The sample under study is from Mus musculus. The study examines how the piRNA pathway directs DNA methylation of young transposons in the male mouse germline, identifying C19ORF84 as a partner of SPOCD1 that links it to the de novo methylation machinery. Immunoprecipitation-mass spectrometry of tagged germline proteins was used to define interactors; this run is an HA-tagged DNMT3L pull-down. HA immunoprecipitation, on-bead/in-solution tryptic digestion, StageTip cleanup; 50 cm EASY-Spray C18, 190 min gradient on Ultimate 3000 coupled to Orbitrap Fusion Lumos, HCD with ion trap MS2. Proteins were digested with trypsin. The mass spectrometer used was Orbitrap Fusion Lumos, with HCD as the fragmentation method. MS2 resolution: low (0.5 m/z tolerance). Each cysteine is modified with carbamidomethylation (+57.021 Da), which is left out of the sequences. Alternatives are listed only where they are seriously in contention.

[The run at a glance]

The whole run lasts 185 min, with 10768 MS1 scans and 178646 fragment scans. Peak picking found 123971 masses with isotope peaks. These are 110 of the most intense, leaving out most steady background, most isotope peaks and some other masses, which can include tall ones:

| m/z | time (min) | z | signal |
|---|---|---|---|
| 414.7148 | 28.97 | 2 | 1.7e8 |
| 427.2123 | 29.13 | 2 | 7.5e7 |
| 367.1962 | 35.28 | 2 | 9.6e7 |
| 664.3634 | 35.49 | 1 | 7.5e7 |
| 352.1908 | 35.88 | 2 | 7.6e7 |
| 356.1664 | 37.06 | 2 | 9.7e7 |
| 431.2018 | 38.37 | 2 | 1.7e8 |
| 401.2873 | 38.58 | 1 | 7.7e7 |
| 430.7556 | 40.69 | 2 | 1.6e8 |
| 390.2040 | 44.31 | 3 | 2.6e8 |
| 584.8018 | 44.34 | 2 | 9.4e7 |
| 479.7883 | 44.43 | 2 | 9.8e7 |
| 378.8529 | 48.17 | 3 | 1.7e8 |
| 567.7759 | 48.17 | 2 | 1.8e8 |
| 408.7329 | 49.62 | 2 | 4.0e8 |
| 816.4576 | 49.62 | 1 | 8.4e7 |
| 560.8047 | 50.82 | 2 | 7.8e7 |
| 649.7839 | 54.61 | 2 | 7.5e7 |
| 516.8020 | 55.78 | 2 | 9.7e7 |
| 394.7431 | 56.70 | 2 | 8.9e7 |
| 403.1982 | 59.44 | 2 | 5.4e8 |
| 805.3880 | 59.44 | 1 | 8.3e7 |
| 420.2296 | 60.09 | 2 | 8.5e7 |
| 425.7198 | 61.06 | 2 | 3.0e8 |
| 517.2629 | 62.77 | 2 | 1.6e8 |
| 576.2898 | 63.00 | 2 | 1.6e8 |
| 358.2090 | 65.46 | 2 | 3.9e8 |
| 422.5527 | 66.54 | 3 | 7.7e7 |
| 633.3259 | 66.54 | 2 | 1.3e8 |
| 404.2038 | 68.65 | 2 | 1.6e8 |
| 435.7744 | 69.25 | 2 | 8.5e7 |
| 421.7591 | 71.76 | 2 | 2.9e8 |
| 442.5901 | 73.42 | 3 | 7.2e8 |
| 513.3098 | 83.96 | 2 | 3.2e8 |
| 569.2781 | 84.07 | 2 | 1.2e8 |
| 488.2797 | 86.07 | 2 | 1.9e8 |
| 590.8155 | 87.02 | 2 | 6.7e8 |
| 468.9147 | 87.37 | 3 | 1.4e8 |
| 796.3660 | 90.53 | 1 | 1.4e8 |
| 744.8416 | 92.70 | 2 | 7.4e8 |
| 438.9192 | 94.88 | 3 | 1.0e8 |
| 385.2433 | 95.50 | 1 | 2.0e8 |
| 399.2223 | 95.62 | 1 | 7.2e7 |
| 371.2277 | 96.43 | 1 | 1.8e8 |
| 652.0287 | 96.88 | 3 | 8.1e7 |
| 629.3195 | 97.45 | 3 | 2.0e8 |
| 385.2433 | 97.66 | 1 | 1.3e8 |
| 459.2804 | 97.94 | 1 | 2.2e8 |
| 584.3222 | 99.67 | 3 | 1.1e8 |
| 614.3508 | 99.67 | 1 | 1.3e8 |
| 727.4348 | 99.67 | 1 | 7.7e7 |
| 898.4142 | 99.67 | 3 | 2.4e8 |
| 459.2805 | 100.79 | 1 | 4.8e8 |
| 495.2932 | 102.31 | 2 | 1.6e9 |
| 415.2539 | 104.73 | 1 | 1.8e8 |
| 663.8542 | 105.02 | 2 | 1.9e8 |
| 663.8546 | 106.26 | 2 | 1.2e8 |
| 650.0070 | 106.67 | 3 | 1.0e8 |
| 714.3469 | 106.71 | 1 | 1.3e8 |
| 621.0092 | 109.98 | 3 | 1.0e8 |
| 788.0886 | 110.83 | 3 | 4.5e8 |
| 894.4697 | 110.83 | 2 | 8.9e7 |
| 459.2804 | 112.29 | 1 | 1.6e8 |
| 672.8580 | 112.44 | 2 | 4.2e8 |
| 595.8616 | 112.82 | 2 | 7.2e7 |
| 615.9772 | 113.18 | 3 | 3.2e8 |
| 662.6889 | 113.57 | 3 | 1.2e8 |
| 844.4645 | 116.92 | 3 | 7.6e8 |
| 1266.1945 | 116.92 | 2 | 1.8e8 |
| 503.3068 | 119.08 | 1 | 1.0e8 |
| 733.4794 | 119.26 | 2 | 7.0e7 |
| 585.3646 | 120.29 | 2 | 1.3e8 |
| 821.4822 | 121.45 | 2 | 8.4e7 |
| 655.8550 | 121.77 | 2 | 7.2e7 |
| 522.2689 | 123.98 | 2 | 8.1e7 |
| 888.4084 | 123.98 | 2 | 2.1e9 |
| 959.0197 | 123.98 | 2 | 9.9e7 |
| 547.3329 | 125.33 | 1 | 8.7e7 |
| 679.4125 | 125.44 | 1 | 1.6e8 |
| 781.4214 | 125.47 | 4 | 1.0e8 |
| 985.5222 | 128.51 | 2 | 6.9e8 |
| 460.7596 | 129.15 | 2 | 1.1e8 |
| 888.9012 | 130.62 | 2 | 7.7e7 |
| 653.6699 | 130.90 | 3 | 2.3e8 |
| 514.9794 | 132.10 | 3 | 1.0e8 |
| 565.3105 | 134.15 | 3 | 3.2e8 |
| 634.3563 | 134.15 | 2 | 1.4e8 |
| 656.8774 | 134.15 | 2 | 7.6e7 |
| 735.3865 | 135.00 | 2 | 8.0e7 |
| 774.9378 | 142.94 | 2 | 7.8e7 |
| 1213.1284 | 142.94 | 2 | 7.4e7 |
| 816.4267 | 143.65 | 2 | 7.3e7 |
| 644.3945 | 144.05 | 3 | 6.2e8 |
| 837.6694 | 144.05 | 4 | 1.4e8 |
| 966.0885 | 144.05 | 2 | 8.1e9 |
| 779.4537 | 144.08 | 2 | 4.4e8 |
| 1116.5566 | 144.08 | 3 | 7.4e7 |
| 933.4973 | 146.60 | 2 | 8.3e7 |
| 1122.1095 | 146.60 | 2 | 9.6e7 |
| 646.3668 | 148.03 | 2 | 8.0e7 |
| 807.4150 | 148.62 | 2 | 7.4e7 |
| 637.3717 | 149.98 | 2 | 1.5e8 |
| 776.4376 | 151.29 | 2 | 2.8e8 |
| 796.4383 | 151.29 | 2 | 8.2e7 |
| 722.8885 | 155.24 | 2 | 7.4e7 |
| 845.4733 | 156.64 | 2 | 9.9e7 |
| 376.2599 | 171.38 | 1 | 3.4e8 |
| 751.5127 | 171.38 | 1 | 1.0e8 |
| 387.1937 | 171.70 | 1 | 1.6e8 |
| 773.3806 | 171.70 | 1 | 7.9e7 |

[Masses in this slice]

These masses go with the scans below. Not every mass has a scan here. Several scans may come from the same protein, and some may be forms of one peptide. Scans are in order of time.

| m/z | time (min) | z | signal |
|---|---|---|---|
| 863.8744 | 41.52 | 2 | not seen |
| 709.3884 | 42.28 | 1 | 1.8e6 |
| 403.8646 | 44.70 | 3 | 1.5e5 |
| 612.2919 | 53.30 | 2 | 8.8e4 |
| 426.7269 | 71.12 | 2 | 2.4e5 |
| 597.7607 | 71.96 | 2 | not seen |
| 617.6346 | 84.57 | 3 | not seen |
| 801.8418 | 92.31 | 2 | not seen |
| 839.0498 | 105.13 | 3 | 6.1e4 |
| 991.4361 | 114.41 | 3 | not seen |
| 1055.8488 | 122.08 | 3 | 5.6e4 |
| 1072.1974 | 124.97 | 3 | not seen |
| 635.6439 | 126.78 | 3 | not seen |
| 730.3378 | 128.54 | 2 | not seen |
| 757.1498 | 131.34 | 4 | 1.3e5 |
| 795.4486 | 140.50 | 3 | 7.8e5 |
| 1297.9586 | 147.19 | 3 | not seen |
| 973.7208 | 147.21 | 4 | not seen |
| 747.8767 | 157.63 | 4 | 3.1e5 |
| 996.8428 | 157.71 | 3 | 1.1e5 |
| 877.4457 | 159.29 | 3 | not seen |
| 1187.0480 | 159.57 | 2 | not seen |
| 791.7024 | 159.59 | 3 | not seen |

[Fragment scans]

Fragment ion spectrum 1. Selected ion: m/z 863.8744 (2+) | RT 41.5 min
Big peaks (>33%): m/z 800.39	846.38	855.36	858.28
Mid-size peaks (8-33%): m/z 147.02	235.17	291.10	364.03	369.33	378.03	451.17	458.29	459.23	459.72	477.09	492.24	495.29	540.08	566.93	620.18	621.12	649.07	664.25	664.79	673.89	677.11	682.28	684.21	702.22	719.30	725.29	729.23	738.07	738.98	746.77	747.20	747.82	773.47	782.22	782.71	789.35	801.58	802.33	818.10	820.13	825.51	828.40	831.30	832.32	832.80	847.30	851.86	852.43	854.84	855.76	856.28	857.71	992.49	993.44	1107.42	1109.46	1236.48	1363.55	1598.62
Peak assignments:
y1 +K 147.02
y3 +GS 291.10
y5 +GE 477.09
y9 992.49
y10 +D 1107.42
y12 +QQ 1363.55
y12²⁺ 682.28
y13²⁺ +E 746.77
b2 +YA 235.17
b3 +E 364.03
b4 +Q 492.24
b5 +Q 620.18
b8 +DEE 993.44
y5-H2O 459.23
b7-H2O or y8-NH3 846.38
parent-H2O²⁺ 854.84
Assignment: YAEQQDEEEKGEGSK (99%)

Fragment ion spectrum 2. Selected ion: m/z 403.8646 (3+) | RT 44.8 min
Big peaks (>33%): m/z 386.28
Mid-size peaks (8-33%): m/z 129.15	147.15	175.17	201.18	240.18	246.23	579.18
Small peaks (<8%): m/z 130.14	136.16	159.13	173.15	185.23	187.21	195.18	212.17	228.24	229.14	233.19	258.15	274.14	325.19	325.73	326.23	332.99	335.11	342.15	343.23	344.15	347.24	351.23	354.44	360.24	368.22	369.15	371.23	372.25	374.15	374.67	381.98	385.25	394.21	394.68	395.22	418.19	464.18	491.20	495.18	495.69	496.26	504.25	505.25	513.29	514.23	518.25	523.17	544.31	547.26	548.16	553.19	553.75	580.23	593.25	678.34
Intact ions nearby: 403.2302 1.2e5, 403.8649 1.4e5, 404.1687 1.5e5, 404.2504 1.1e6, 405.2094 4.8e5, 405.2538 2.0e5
Peak assignments:
y1 +R 175.17
y2 +A 246.23
y3 +P 343.23
y5 +GI 513.29
y9²⁺ 491.20
a2 201.18
y5 isotope 514.23
Assignment: NNM(+15.99)SPHGIPAR (99%)

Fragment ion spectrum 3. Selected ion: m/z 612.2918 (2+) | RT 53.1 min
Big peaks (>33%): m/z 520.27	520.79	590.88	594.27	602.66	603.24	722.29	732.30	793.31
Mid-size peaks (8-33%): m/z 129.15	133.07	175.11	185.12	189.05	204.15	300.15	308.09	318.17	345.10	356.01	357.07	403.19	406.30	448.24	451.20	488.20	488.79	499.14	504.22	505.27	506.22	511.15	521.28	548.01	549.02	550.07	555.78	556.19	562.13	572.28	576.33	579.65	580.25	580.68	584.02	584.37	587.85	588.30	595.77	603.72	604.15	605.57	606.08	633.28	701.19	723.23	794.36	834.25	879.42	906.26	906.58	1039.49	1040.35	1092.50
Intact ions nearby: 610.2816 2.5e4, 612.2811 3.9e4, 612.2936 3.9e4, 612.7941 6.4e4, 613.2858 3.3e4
Peak assignments:
y2 +GK 204.15
y4 +AQ 403.19
y5 +T 504.22
y6 +E 633.28
y7 +V 732.30
y8 +M(+15.99) 879.42
y9 +C 1039.49
y9²⁺ 520.27
y10²⁺ +A 555.78
b2 +LA 185.12
b3 +C 345.10
y1-H2O 129.15
parent-H2O²⁺ 603.24
y9 isotope 1040.35
Assignment: LACM(+15.99)VETAQGK (99%)

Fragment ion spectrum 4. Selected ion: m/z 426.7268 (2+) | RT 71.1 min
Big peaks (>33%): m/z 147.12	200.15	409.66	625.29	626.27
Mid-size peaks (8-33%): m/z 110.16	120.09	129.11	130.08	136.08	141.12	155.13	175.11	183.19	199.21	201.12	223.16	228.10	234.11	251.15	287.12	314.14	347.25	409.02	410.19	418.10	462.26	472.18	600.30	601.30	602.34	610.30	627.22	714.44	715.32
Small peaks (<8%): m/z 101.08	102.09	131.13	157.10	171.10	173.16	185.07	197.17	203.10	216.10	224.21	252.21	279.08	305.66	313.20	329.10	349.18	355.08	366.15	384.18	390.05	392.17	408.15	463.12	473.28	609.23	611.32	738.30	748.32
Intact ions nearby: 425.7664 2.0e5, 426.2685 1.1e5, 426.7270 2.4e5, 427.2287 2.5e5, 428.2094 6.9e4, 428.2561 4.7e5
Peak assignments:
y1 +K 147.12
y2 +S 234.11
y3 +I 347.25
y4 +D 462.26
y5 +Y 625.29
y5²⁺ 313.20
y6 +I 738.30
b2 +NI 228.10
y1-H2O 129.11
y2-H2O 216.10
b5-H2O 601.30
a2 200.15
imm(Y) 136.08
y4 isotope 463.12
b5-H2O isotope 602.34
y5 isotope 626.27
Assignment: NIYDISK (95%)

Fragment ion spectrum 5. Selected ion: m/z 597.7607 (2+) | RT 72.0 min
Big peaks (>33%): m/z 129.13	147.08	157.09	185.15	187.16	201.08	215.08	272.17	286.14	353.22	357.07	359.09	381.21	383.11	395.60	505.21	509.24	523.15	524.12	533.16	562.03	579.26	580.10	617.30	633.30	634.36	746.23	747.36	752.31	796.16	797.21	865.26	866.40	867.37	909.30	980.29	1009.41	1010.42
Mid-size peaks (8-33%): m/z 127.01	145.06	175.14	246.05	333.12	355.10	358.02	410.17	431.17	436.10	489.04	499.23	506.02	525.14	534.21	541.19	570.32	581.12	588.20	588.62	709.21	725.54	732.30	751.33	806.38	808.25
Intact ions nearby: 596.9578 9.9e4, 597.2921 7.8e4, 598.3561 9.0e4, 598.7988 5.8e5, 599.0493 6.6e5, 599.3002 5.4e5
Peak assignments:
y1 +R 175.14
y2 +P 272.17
y4 +M(+15.99)D 534.21
y6 +DM(+15.99) 796.16
y7 +I 909.30
y8 +A 980.29
b2 +DV 215.08
b3 +A 286.14
b7 808.25
y1-H2O 157.09
b4-H2O 381.21
a2 187.16
parent-H2O²⁺ 588.62
y6 isotope 797.21
Assignment: DVAIDM(+15.99)M(+15.99)DPR (90%)

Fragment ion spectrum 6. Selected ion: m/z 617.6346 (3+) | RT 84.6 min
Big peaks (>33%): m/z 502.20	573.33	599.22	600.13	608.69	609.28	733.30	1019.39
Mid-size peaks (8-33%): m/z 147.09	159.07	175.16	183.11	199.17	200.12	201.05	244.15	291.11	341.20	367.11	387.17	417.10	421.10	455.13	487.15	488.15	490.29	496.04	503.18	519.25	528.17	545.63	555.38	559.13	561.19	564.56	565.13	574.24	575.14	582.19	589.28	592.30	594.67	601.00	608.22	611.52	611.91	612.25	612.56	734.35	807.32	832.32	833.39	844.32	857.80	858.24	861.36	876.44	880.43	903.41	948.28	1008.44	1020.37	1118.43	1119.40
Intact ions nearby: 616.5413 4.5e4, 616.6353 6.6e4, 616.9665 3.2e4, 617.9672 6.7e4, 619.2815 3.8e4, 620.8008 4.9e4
Peak assignments:
y1 +R 175.16
y3 +VI 387.17
y4 +D 502.20
y5 +A 573.33
y6 +C 733.30
y6²⁺ 367.11
y7 +V 832.32
y8 +A 903.41
y9²⁺ +S 496.04
y15²⁺ 876.44
b7 861.36
b8 +S 948.28
b9 +A 1019.39
b10 +V 1118.43
b7-NH3 844.32
a2 159.07
a7 or y14²⁺ 833.39
parent-H2O³⁺ 611.91
y4 isotope 503.18
y5 isotope 574.24
y6 isotope 734.35
b9 isotope 1020.37
Assignment: VSNLHM(+15.99)YSAVCADVIR (99%)

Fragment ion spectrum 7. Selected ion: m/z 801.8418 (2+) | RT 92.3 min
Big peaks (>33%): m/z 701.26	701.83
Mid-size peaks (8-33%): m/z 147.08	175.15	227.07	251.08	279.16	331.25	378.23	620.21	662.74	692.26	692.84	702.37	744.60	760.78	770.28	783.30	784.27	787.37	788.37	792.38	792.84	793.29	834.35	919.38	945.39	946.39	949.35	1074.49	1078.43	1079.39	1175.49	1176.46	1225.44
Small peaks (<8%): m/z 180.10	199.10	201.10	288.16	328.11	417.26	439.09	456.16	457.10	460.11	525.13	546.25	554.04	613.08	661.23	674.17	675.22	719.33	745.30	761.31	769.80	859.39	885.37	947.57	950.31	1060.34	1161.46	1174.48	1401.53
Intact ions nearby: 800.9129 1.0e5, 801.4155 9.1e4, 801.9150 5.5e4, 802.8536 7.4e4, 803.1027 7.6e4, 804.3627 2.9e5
Peak assignments:
y1 +R 175.15
y2 +I 288.16
y5 +NM(+15.99)A 620.21
y6 +V 719.33
y7 +D 834.35
y8 +D 949.35
y9 +E 1078.43
y10 +M(+15.99) 1225.44
y11²⁺ +V 662.74
y12²⁺ +Y 744.60
b2 +DY 279.16
b3 +V 378.23
b4 +M(+15.99) 525.13
a2 251.08
parent-H2O²⁺ 792.84
y8 isotope 950.31
Assignment: DYVM(+15.99)EDDVNM(+15.99)AIR (99%)

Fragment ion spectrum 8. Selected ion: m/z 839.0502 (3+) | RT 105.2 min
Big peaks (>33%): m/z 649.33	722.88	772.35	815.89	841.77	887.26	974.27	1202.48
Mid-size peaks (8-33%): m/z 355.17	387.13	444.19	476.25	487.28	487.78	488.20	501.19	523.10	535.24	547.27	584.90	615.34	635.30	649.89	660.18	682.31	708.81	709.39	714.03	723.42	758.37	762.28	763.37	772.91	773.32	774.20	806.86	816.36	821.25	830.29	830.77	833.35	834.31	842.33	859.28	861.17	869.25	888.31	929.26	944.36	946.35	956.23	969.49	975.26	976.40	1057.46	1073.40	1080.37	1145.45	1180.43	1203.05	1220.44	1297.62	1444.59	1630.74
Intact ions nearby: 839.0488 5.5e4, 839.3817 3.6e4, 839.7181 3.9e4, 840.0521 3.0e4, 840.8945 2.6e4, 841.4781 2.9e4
Peak assignments:
y4 476.25
y5 +A 547.27
y6 +I 660.18
y10 1180.43
y15²⁺ 841.77
b6 523.10
b9 +PAA 762.28
b12-H2O 969.49
Assignment: EGPPAAPAAAPGYGQSCCLIADGER (90%)

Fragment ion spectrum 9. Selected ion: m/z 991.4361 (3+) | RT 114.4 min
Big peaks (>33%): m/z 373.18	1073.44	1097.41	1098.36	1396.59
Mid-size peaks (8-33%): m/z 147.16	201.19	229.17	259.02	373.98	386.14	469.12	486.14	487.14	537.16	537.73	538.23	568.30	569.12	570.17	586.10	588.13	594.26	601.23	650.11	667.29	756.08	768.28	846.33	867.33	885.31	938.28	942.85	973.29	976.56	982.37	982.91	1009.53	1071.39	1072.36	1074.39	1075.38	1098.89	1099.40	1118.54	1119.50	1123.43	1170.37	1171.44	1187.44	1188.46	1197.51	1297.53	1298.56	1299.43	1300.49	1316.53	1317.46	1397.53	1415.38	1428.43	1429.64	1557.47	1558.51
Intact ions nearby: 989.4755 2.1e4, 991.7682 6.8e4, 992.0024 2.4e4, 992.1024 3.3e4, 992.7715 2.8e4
Peak assignments:
y1 +K 147.16
y3 +PE 373.18
y4 +L 486.14
y5 +D 601.23
y9 1073.44
y9²⁺ 537.16
y10 +N 1187.44
y10²⁺ 594.26
y11 +E 1316.53
b6 469.12
b7 +T 570.17
b10 +GEE 885.31
b12 +GE 1071.39
b13 +V 1170.37
b14 +E 1299.43
b14²⁺ 650.11
b15 +E 1428.43
b16 +E 1557.47
y2-NH3 259.02
b10-H2O 867.33
b12 isotope 1072.36
y9 isotope 1074.39
b13 isotope 1171.44
y11 isotope 1317.46
b16 isotope 1558.51
Assignment: AGPGADTGEEGEVEEEVENPEM(+15.99)VDLPEK (99%)

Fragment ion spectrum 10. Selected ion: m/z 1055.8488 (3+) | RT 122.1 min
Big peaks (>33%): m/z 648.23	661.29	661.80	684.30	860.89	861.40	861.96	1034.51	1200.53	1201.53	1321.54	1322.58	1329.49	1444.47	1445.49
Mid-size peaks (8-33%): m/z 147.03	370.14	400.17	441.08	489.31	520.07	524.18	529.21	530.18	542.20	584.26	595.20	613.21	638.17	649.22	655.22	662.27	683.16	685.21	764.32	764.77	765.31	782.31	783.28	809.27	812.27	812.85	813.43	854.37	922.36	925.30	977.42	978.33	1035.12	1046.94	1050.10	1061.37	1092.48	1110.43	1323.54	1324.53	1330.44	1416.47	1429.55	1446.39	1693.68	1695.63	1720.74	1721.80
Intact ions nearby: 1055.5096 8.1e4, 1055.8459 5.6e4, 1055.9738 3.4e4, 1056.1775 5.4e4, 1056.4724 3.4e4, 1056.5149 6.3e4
Peak assignments:
y4 524.18
y7 +VAD 809.27
y8 +L 922.36
y10 +AV 1092.48
y14²⁺ 764.32
y15²⁺ +P 812.85
y16 +P 1721.80
y16²⁺ 861.40
b7 529.21
b17 1444.47
b29²⁺ 1321.54
b10-NH3 683.16
b11-H2O 783.28
parent-H2O³⁺ 1050.10
b17 isotope 1445.49
Assignment: RGGGGSGGGGTQGAEEEPPPPLQAVLVADSFN(+0.98)R (80%)

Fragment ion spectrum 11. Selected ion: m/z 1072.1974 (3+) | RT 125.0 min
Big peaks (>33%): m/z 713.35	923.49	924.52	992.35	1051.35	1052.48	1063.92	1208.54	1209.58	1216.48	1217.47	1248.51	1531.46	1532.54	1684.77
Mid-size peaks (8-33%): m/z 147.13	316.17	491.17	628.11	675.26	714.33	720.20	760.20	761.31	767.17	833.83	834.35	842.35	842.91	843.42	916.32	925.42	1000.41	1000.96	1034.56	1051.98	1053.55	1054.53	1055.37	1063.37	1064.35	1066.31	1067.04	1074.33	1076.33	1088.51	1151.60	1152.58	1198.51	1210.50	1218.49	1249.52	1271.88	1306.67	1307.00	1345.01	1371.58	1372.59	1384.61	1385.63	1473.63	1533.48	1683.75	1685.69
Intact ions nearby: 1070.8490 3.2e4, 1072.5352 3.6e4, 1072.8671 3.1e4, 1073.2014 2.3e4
Peak assignments:
y1 +K 147.13
y6 713.35
y8 +PL 923.49
y9 +E 1052.48
y10 +V 1151.60
y11 +G 1208.54
y12 +Y 1371.58
y15 +PNT 1683.75
y15²⁺ 842.91
y16²⁺ +M(+15.99) 916.32
y18²⁺ +PA 1000.41
y19²⁺ +E 1064.35
b12 1216.48
b14 +PA 1384.61
y9-H2O 1034.56
b12-H2O 1198.51
y15-NH3²⁺ or y15-H2O²⁺ 833.83
parent-H2O³⁺ 1066.31
y6 isotope 714.33
y8 isotope 924.52
y9 isotope 1053.55
y10 isotope 1152.58
y11 isotope 1209.58
b12 isotope 1217.47
b14 isotope 1385.63
Assignment: KDEGLTN(+0.98)GGTLEPAM(+15.99)PNTYGVEPLPQEVLK (70%)

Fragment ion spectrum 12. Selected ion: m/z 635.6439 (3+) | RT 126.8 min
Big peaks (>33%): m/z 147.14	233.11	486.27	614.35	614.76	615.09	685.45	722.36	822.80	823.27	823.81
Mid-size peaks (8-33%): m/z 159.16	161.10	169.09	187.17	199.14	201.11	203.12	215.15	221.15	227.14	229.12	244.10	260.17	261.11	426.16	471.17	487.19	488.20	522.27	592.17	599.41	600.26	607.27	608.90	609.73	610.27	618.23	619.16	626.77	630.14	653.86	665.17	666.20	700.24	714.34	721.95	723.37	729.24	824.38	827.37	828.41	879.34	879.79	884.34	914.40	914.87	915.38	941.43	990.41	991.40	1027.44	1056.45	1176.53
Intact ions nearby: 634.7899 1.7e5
Peak assignments:
y1 +K 147.14
y2 +L 260.17
y4 +PE 486.27
y5 +L 599.41
y6 +D 714.34
y7 +L 827.37
y8 +Y 990.41
y9 +W 1176.53
y11²⁺ +EH 722.36
y13²⁺ +SD 822.80
y14²⁺ +I 879.34
b2 +M(+15.99)I 261.11
b5 +SDE 592.17
b6 +H 729.24
b10²⁺ 653.86
a2 233.11
imm(W) 159.16
y4 isotope 487.19
y8 isotope 991.40
Assignment: M(+15.99)ISDEHWYLDLPELK (99%)

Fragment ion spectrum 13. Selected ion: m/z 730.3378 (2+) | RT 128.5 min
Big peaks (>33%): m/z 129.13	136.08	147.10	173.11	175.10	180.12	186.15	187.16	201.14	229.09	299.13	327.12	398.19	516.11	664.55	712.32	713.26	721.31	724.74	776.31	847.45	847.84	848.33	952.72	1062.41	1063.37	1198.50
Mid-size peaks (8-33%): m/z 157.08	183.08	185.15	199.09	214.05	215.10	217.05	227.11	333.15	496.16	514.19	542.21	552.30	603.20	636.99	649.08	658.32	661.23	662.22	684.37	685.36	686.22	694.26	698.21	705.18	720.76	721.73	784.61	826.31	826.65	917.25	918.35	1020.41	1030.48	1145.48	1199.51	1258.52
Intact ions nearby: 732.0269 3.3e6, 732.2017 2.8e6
Peak assignments:
y1 +K 147.10
y2 +W 333.15
y3 +Y 496.16
y8 1062.41
b2 +(+42.01)-AA 185.15
b3 +N 299.13
b4 +V 398.19
b6 +GS 542.21
y1-H2O 129.13
y10-NH3 1258.52
a2 157.08
parent-H2O²⁺ 721.31
imm(Y) 136.08
y8 isotope 1063.37
Assignment: (+42.01)-AANVGSM(+15.99)FQYWK (99%)

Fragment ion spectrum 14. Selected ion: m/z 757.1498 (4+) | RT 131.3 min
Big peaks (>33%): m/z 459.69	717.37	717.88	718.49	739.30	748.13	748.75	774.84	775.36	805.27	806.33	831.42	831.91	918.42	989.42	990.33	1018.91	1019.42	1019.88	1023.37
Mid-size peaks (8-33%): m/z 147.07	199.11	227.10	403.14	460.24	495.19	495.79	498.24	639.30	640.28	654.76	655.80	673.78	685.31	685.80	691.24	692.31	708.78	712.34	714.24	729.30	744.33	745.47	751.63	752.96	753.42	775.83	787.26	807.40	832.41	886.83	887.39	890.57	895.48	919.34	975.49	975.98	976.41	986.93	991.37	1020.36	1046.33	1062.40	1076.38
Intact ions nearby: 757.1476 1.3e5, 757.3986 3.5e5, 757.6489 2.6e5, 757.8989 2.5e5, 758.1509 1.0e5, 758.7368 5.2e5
Peak assignments:
y6 744.33
y13²⁺ 717.37
y14²⁺ +D 774.84
y15²⁺ +L 831.42
y16²⁺ +Q 895.48
y17²⁺ +C 975.49
y18²⁺ +S 1019.42
b6 691.24
b7 +N 805.27
b7²⁺ 403.14
b8 +L 918.42
b8²⁺ 459.69
b9 +A 989.42
b9²⁺ 495.19
b10 +S 1076.38
b13²⁺ +CQL 739.30
b7-H2O 787.26
parent-H2O⁴⁺ 752.96
b7 isotope 806.33
b8 isotope 919.34
b9 isotope 990.33
Assignment: HPLDEVNLASCQLDPAGLHTLM(+15.99)PVLLR (90%)

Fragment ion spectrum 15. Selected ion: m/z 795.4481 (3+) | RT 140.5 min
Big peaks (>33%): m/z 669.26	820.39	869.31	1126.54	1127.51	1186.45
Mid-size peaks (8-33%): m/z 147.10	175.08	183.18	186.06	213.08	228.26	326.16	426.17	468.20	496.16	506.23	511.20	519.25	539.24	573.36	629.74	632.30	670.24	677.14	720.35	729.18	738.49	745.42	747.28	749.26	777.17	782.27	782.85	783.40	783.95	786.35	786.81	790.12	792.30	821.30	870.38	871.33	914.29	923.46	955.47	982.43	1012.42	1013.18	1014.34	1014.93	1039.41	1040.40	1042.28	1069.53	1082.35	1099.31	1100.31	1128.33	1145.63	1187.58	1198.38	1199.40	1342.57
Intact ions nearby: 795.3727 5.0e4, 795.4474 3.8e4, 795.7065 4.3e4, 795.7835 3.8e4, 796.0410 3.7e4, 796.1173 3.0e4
Peak assignments:
y1 +R 175.08
y5 519.25
y6 +L 632.30
y7 +I 745.42
y9 +PI 955.47
y10 +G 1012.42
y11 +G 1069.53
y12 +G 1126.54
y16²⁺ 782.85
y19²⁺ +PLA 923.46
b5 426.17
b6 +L 539.24
b8 +PL 749.26
b12 1145.63
b12²⁺ 573.36
b13²⁺ +L 629.74
b9 or b18²⁺ 820.39
y12 isotope 1127.51
Assignment: APVSALPLAPNNLGGGPIILGAESR (99%)

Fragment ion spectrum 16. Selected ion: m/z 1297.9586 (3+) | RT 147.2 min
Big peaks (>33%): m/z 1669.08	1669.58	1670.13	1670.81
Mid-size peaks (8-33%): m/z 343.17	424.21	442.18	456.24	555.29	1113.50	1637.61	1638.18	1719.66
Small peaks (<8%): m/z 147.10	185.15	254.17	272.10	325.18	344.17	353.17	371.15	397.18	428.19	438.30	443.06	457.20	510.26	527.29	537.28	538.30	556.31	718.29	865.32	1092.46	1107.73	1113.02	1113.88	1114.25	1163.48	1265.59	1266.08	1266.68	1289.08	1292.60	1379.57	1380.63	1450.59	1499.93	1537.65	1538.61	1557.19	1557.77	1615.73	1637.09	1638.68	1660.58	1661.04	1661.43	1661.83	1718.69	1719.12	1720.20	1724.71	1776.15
Peak assignments:
y1 +K 147.10
y6 718.29
y7 +F 865.32
y9 +NL 1092.46
y10 +A 1163.48
y11 +E 1292.60
y12 +S 1379.57
y13 +A 1450.59
y14 +S 1537.65
y25²⁺ 1499.93
y29²⁺ 1669.58
y29³⁺ 1113.50
y30²⁺ +V 1718.69
b2 +AI 185.15
b3 +S 272.10
b4 +A 343.17
b5 +L 456.24
b6 +V 555.29
y3-H2O 371.15
y4-H2O 442.18
y7-H2O²⁺ 424.21
b3-H2O 254.17
b4-H2O 325.18
b5-H2O 438.30
b6-H2O 537.28
a6 527.29
y4-H2O isotope 443.06
b5 isotope 457.20
b6-H2O isotope 538.30
b6 isotope 556.31
y12 isotope 1380.63
y14 isotope 1538.61
Assignment: AISALVPQGGPVLCRDEM(+15.99)EEWSASEANLFEEALEK (90%)

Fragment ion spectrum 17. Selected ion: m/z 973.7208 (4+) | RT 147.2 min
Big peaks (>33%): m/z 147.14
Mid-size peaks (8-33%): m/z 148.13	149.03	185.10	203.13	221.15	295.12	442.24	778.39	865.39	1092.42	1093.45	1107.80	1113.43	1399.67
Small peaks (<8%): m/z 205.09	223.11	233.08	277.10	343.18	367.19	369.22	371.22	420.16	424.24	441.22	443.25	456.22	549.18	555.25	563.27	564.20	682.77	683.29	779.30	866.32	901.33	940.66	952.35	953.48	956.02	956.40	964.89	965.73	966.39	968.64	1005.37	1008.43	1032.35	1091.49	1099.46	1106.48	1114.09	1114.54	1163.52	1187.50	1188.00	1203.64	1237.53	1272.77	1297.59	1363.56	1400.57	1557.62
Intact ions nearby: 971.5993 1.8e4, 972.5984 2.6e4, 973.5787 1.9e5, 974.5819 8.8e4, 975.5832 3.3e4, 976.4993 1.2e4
The same neutral mass as scan 16, at another charge and at about the same time. Shared peaks include that scan's b4, b5, b6, y1, y7, y9, y10 and y29³⁺.
Peak assignments:
y1 +K 147.14
y5²⁺ 295.12
y7 +FE 865.39
y9 +NL 1092.42
y10 +A 1163.52
y20²⁺ 1187.50
y29³⁺ 1113.43
b2 +AI 185.10
b4 +SA 343.18
b5 +L 456.22
b6 +V 555.25
b13 1203.64
b14 +C 1363.56
b18²⁺ 956.02
y3-H2O 371.22
y4-H2O 442.24
y9 isotope 1093.45
Assignment: AISALVPQGGPVLCRDEM(+15.99)EEWSASEANLFEEALEK (90%)

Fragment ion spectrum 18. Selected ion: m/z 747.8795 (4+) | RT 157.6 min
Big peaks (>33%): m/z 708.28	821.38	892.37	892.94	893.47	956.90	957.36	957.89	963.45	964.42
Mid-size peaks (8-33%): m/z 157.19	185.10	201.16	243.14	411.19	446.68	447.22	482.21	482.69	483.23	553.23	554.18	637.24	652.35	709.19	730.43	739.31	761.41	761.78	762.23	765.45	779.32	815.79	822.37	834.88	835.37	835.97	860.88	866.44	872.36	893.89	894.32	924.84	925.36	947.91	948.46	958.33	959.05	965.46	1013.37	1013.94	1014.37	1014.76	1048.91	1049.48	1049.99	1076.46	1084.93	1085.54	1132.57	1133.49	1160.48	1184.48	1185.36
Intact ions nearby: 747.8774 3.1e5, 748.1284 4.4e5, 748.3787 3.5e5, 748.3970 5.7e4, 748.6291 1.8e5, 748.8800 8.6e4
Peak assignments:
y5 553.23
y6 +V 652.35
y7 +L 765.45
y8 +T 866.44
y10 +HE 1132.57
y14²⁺ 835.37
y16²⁺ +ED 957.36
y17²⁺ +I 1013.94
y18²⁺ +A 1049.48
b6 637.24
b7 +A 708.28
b8 +L 821.38
b8²⁺ 411.19
b9²⁺ +A 446.68
b10 +A 963.45
b10²⁺ 482.21
b11 +I 1076.46
y13²⁺ or y20³⁺ 761.41
y15²⁺ or b9 892.37
y5 isotope 554.18
b7 isotope 709.19
b8 isotope 822.37
b10 isotope 964.42
y10 isotope 1133.49
Assignment: AADHLEALAAIEDFFLEHETLVTSM(+15.99)AK (90%)

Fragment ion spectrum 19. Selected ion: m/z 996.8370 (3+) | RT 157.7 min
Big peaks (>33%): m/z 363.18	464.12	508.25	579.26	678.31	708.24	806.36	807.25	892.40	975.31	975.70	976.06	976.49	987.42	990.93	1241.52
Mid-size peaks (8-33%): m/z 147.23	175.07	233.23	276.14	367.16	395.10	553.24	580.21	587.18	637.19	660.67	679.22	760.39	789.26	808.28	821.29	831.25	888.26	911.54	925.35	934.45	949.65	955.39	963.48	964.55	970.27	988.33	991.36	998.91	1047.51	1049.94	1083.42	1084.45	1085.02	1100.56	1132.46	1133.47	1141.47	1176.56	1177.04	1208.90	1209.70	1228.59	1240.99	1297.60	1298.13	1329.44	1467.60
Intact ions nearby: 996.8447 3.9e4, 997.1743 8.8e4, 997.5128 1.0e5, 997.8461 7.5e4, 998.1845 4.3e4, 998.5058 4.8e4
Same neutral mass as scan 18, at another charge and at about the same time. Shared peaks include that scan's b6, b7, b8, b10, y5 and y10.
Peak assignments:
y1 +K 147.23
y5 553.24
y10 1132.46
y19²⁺ 1085.02
y20²⁺ +L 1141.47
y21²⁺ +A 1176.56
y22²⁺ +E 1241.52
y23²⁺ +L 1297.60
y25³⁺ +DH 949.65
b4 395.10
b5 +L 508.25
b6 +E 637.19
b7 +A 708.24
b8 +L 821.29
b10 +AA 963.48
b13²⁺ +IED 660.67
b14 +F 1467.60
b22-H2O²⁺ 1209.70
a4 367.16
b9 or y15²⁺ 892.40
parent-H2O³⁺ 990.93
b10 isotope 964.55
Assignment: AADHLEALAAIEDFFLEHETLVTSM(+15.99)AK (90%)

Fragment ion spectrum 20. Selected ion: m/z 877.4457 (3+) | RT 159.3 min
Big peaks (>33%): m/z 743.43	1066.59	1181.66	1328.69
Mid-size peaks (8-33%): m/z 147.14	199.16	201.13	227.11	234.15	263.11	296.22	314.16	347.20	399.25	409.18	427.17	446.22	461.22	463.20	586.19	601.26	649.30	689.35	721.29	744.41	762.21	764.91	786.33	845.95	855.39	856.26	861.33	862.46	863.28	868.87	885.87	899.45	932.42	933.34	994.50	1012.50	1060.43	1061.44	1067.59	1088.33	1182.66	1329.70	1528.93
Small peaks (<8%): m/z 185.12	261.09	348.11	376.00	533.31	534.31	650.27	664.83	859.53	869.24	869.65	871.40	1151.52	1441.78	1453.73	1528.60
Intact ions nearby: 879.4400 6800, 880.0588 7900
Peak assignments:
y1 +K 147.14
y5 649.30
y6 +I 762.21
y7 +V 861.33
y8 +A 932.42
y9 +Q 1060.43
b2 +IA 185.12
b4 +TL 399.25
b10 1088.33
b11²⁺ +I 601.26
b15²⁺ 786.33
b17²⁺ +QA 885.87
parent-H2O³⁺ 871.40
y7 isotope 862.46
y8 isotope 933.34
y9 isotope 1061.44
Assignment: IATLDM(+15.99)PSDQIAANLQAVINEVCK (90%)

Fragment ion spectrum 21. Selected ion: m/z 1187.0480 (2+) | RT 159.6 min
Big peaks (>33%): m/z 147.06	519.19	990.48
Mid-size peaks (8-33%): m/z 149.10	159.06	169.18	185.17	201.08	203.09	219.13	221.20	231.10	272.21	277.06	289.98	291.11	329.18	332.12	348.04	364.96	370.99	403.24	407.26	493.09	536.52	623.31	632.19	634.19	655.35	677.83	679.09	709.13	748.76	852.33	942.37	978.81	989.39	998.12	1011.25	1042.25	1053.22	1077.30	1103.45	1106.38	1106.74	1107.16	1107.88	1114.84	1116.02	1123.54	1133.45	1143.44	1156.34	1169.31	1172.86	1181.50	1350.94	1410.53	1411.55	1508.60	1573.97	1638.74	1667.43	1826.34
Peak assignments:
y2 +PR 272.21
y4 +SC 519.19
y5 +L 632.19
y8 +PFL 989.39
y9 +N 1103.45
y11 +CF 1410.53
y13 +LD 1638.74
b2 +AF 219.13
b3 +L 332.12
b4 +A 403.24
b10 1123.54
y12-NH3 1508.60
b2-H2O 201.08
y11 isotope 1411.55
Assignment: AFLAGDCLDCFNPFLLSCPR (99%)

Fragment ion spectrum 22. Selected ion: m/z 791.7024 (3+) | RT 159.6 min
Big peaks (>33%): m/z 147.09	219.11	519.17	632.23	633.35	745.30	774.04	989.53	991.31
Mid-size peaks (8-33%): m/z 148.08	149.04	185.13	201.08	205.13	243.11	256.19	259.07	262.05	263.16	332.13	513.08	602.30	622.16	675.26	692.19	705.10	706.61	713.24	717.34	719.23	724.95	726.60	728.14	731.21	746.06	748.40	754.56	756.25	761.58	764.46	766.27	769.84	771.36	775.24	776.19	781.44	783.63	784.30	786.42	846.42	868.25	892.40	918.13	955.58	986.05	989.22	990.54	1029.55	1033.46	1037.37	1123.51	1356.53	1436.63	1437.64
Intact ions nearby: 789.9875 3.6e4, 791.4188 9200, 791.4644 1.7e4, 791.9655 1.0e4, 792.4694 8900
The same neutral mass as scan 21, in a different charge state and at about the same time. Shared peaks include that scan's b2, b3, b10, y4, y5 and y8.
Peak assignments:
y4 519.17
y5 +L 632.23
y6 +L 745.30
y7 +F 892.40
y8 +P 989.53
y16²⁺ 986.05
b2 +AF 219.11
b3 +L 332.13
b10 1123.51
b2-H2O 201.08
y8 isotope 990.54
Assignment: AFLAGDCLDCFNPFLLSCPR (90%)

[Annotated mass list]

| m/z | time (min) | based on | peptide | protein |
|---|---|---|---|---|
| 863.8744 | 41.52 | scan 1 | YAEQQDEEEKGEGSK | Dhx29 |
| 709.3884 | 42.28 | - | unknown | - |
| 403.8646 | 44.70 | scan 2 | NNM(+15.99)SPHGIPAR | Mta1 |
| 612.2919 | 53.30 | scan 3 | LACM(+15.99)VETAQGK | Dhx29 |
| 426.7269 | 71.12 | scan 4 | NIYDISK | Mta1 |
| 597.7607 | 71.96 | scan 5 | DVAIDM(+15.99)M(+15.99)DPR | Stx5 |
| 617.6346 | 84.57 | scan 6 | VSNLHM(+15.99)YSAVCADVIR | Eif2b5 |
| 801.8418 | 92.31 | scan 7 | DYVM(+15.99)EDDVNM(+15.99)AIR | Mcm2 |
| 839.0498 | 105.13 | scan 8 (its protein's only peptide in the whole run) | EGPPAAPAAAPGYGQSCCLIADGER | Sap30l (rests on one peptide) |
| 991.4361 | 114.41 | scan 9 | AGPGADTGEEGEVEEEVENPEM(+15.99)VDLPEK | Mta1 |
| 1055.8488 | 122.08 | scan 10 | RGGGGSGGGGTQGAEEEPPPPLQAVLVADSFN(+0.98)R (uncertain) | Eif2b5, if the peptide is right |
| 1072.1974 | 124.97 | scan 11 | KDEGLTN(+0.98)GGTLEPAM(+15.99)PNTYGVEPLPQEVLK (uncertain) | Mcm2, if the peptide is right |
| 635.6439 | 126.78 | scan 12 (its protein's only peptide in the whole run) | M(+15.99)ISDEHWYLDLPELK | Mphosph6 (rests on one peptide) |
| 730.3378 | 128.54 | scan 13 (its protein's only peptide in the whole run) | (+42.01)-AANVGSM(+15.99)FQYWK | Cux1 (or a close relative) (rests on one peptide) |
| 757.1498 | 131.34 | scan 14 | HPLDEVNLASCQLDPAGLHTLM(+15.99)PVLLR | Nlrx1 |
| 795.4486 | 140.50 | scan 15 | APVSALPLAPNNLGGGPIILGAESR | Stx5 |
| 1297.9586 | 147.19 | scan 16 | AISALVPQGGPVLCRDEM(+15.99)EEWSASEANLFEEALEK | Mta1 |
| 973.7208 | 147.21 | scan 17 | AISALVPQGGPVLCRDEM(+15.99)EEWSASEANLFEEALEK | Mta1 |
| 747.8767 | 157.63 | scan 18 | AADHLEALAAIEDFFLEHETLVTSM(+15.99)AK | Eif2b5 |
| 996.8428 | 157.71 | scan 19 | AADHLEALAAIEDFFLEHETLVTSM(+15.99)AK | Eif2b5 |
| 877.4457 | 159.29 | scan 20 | IATLDM(+15.99)PSDQIAANLQAVINEVCK | Mrpl1 |
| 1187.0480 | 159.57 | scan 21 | AFLAGDCLDCFNPFLLSCPR | Pla1a |
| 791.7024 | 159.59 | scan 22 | AFLAGDCLDCFNPFLLSCPR | Pla1a |

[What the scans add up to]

- Scans 1 and 3: 2 peptides of ATP-dependent RNA helicase DHX29 (Dhx29, Q6PGC1). These scans cover residues 234-248 and 1239-1249 of its 1365 residues.
- Scans 2, 4, 9, 16 and 17: 4 peptides of Metastasis-associated protein MTA1 (Mta1, Q8K4B0). These scans cover residues 71-98, 261-302 and 446-456 of its 715 residues.
- Scans 5 and 15: 2 peptides of Syntaxin-5 (Stx5, Q8K1E0). These scans cover residues 214-238 and 242-251 of its 355 residues.
- Scans 6, 18 and 19: 2 peptides of Translation initiation factor eIF2B subunit epsilon (Eif2b5, Q8CHW4). These scans cover residues 296-311 and 635-661 of its 717 residues. Scan 10 may belong here too.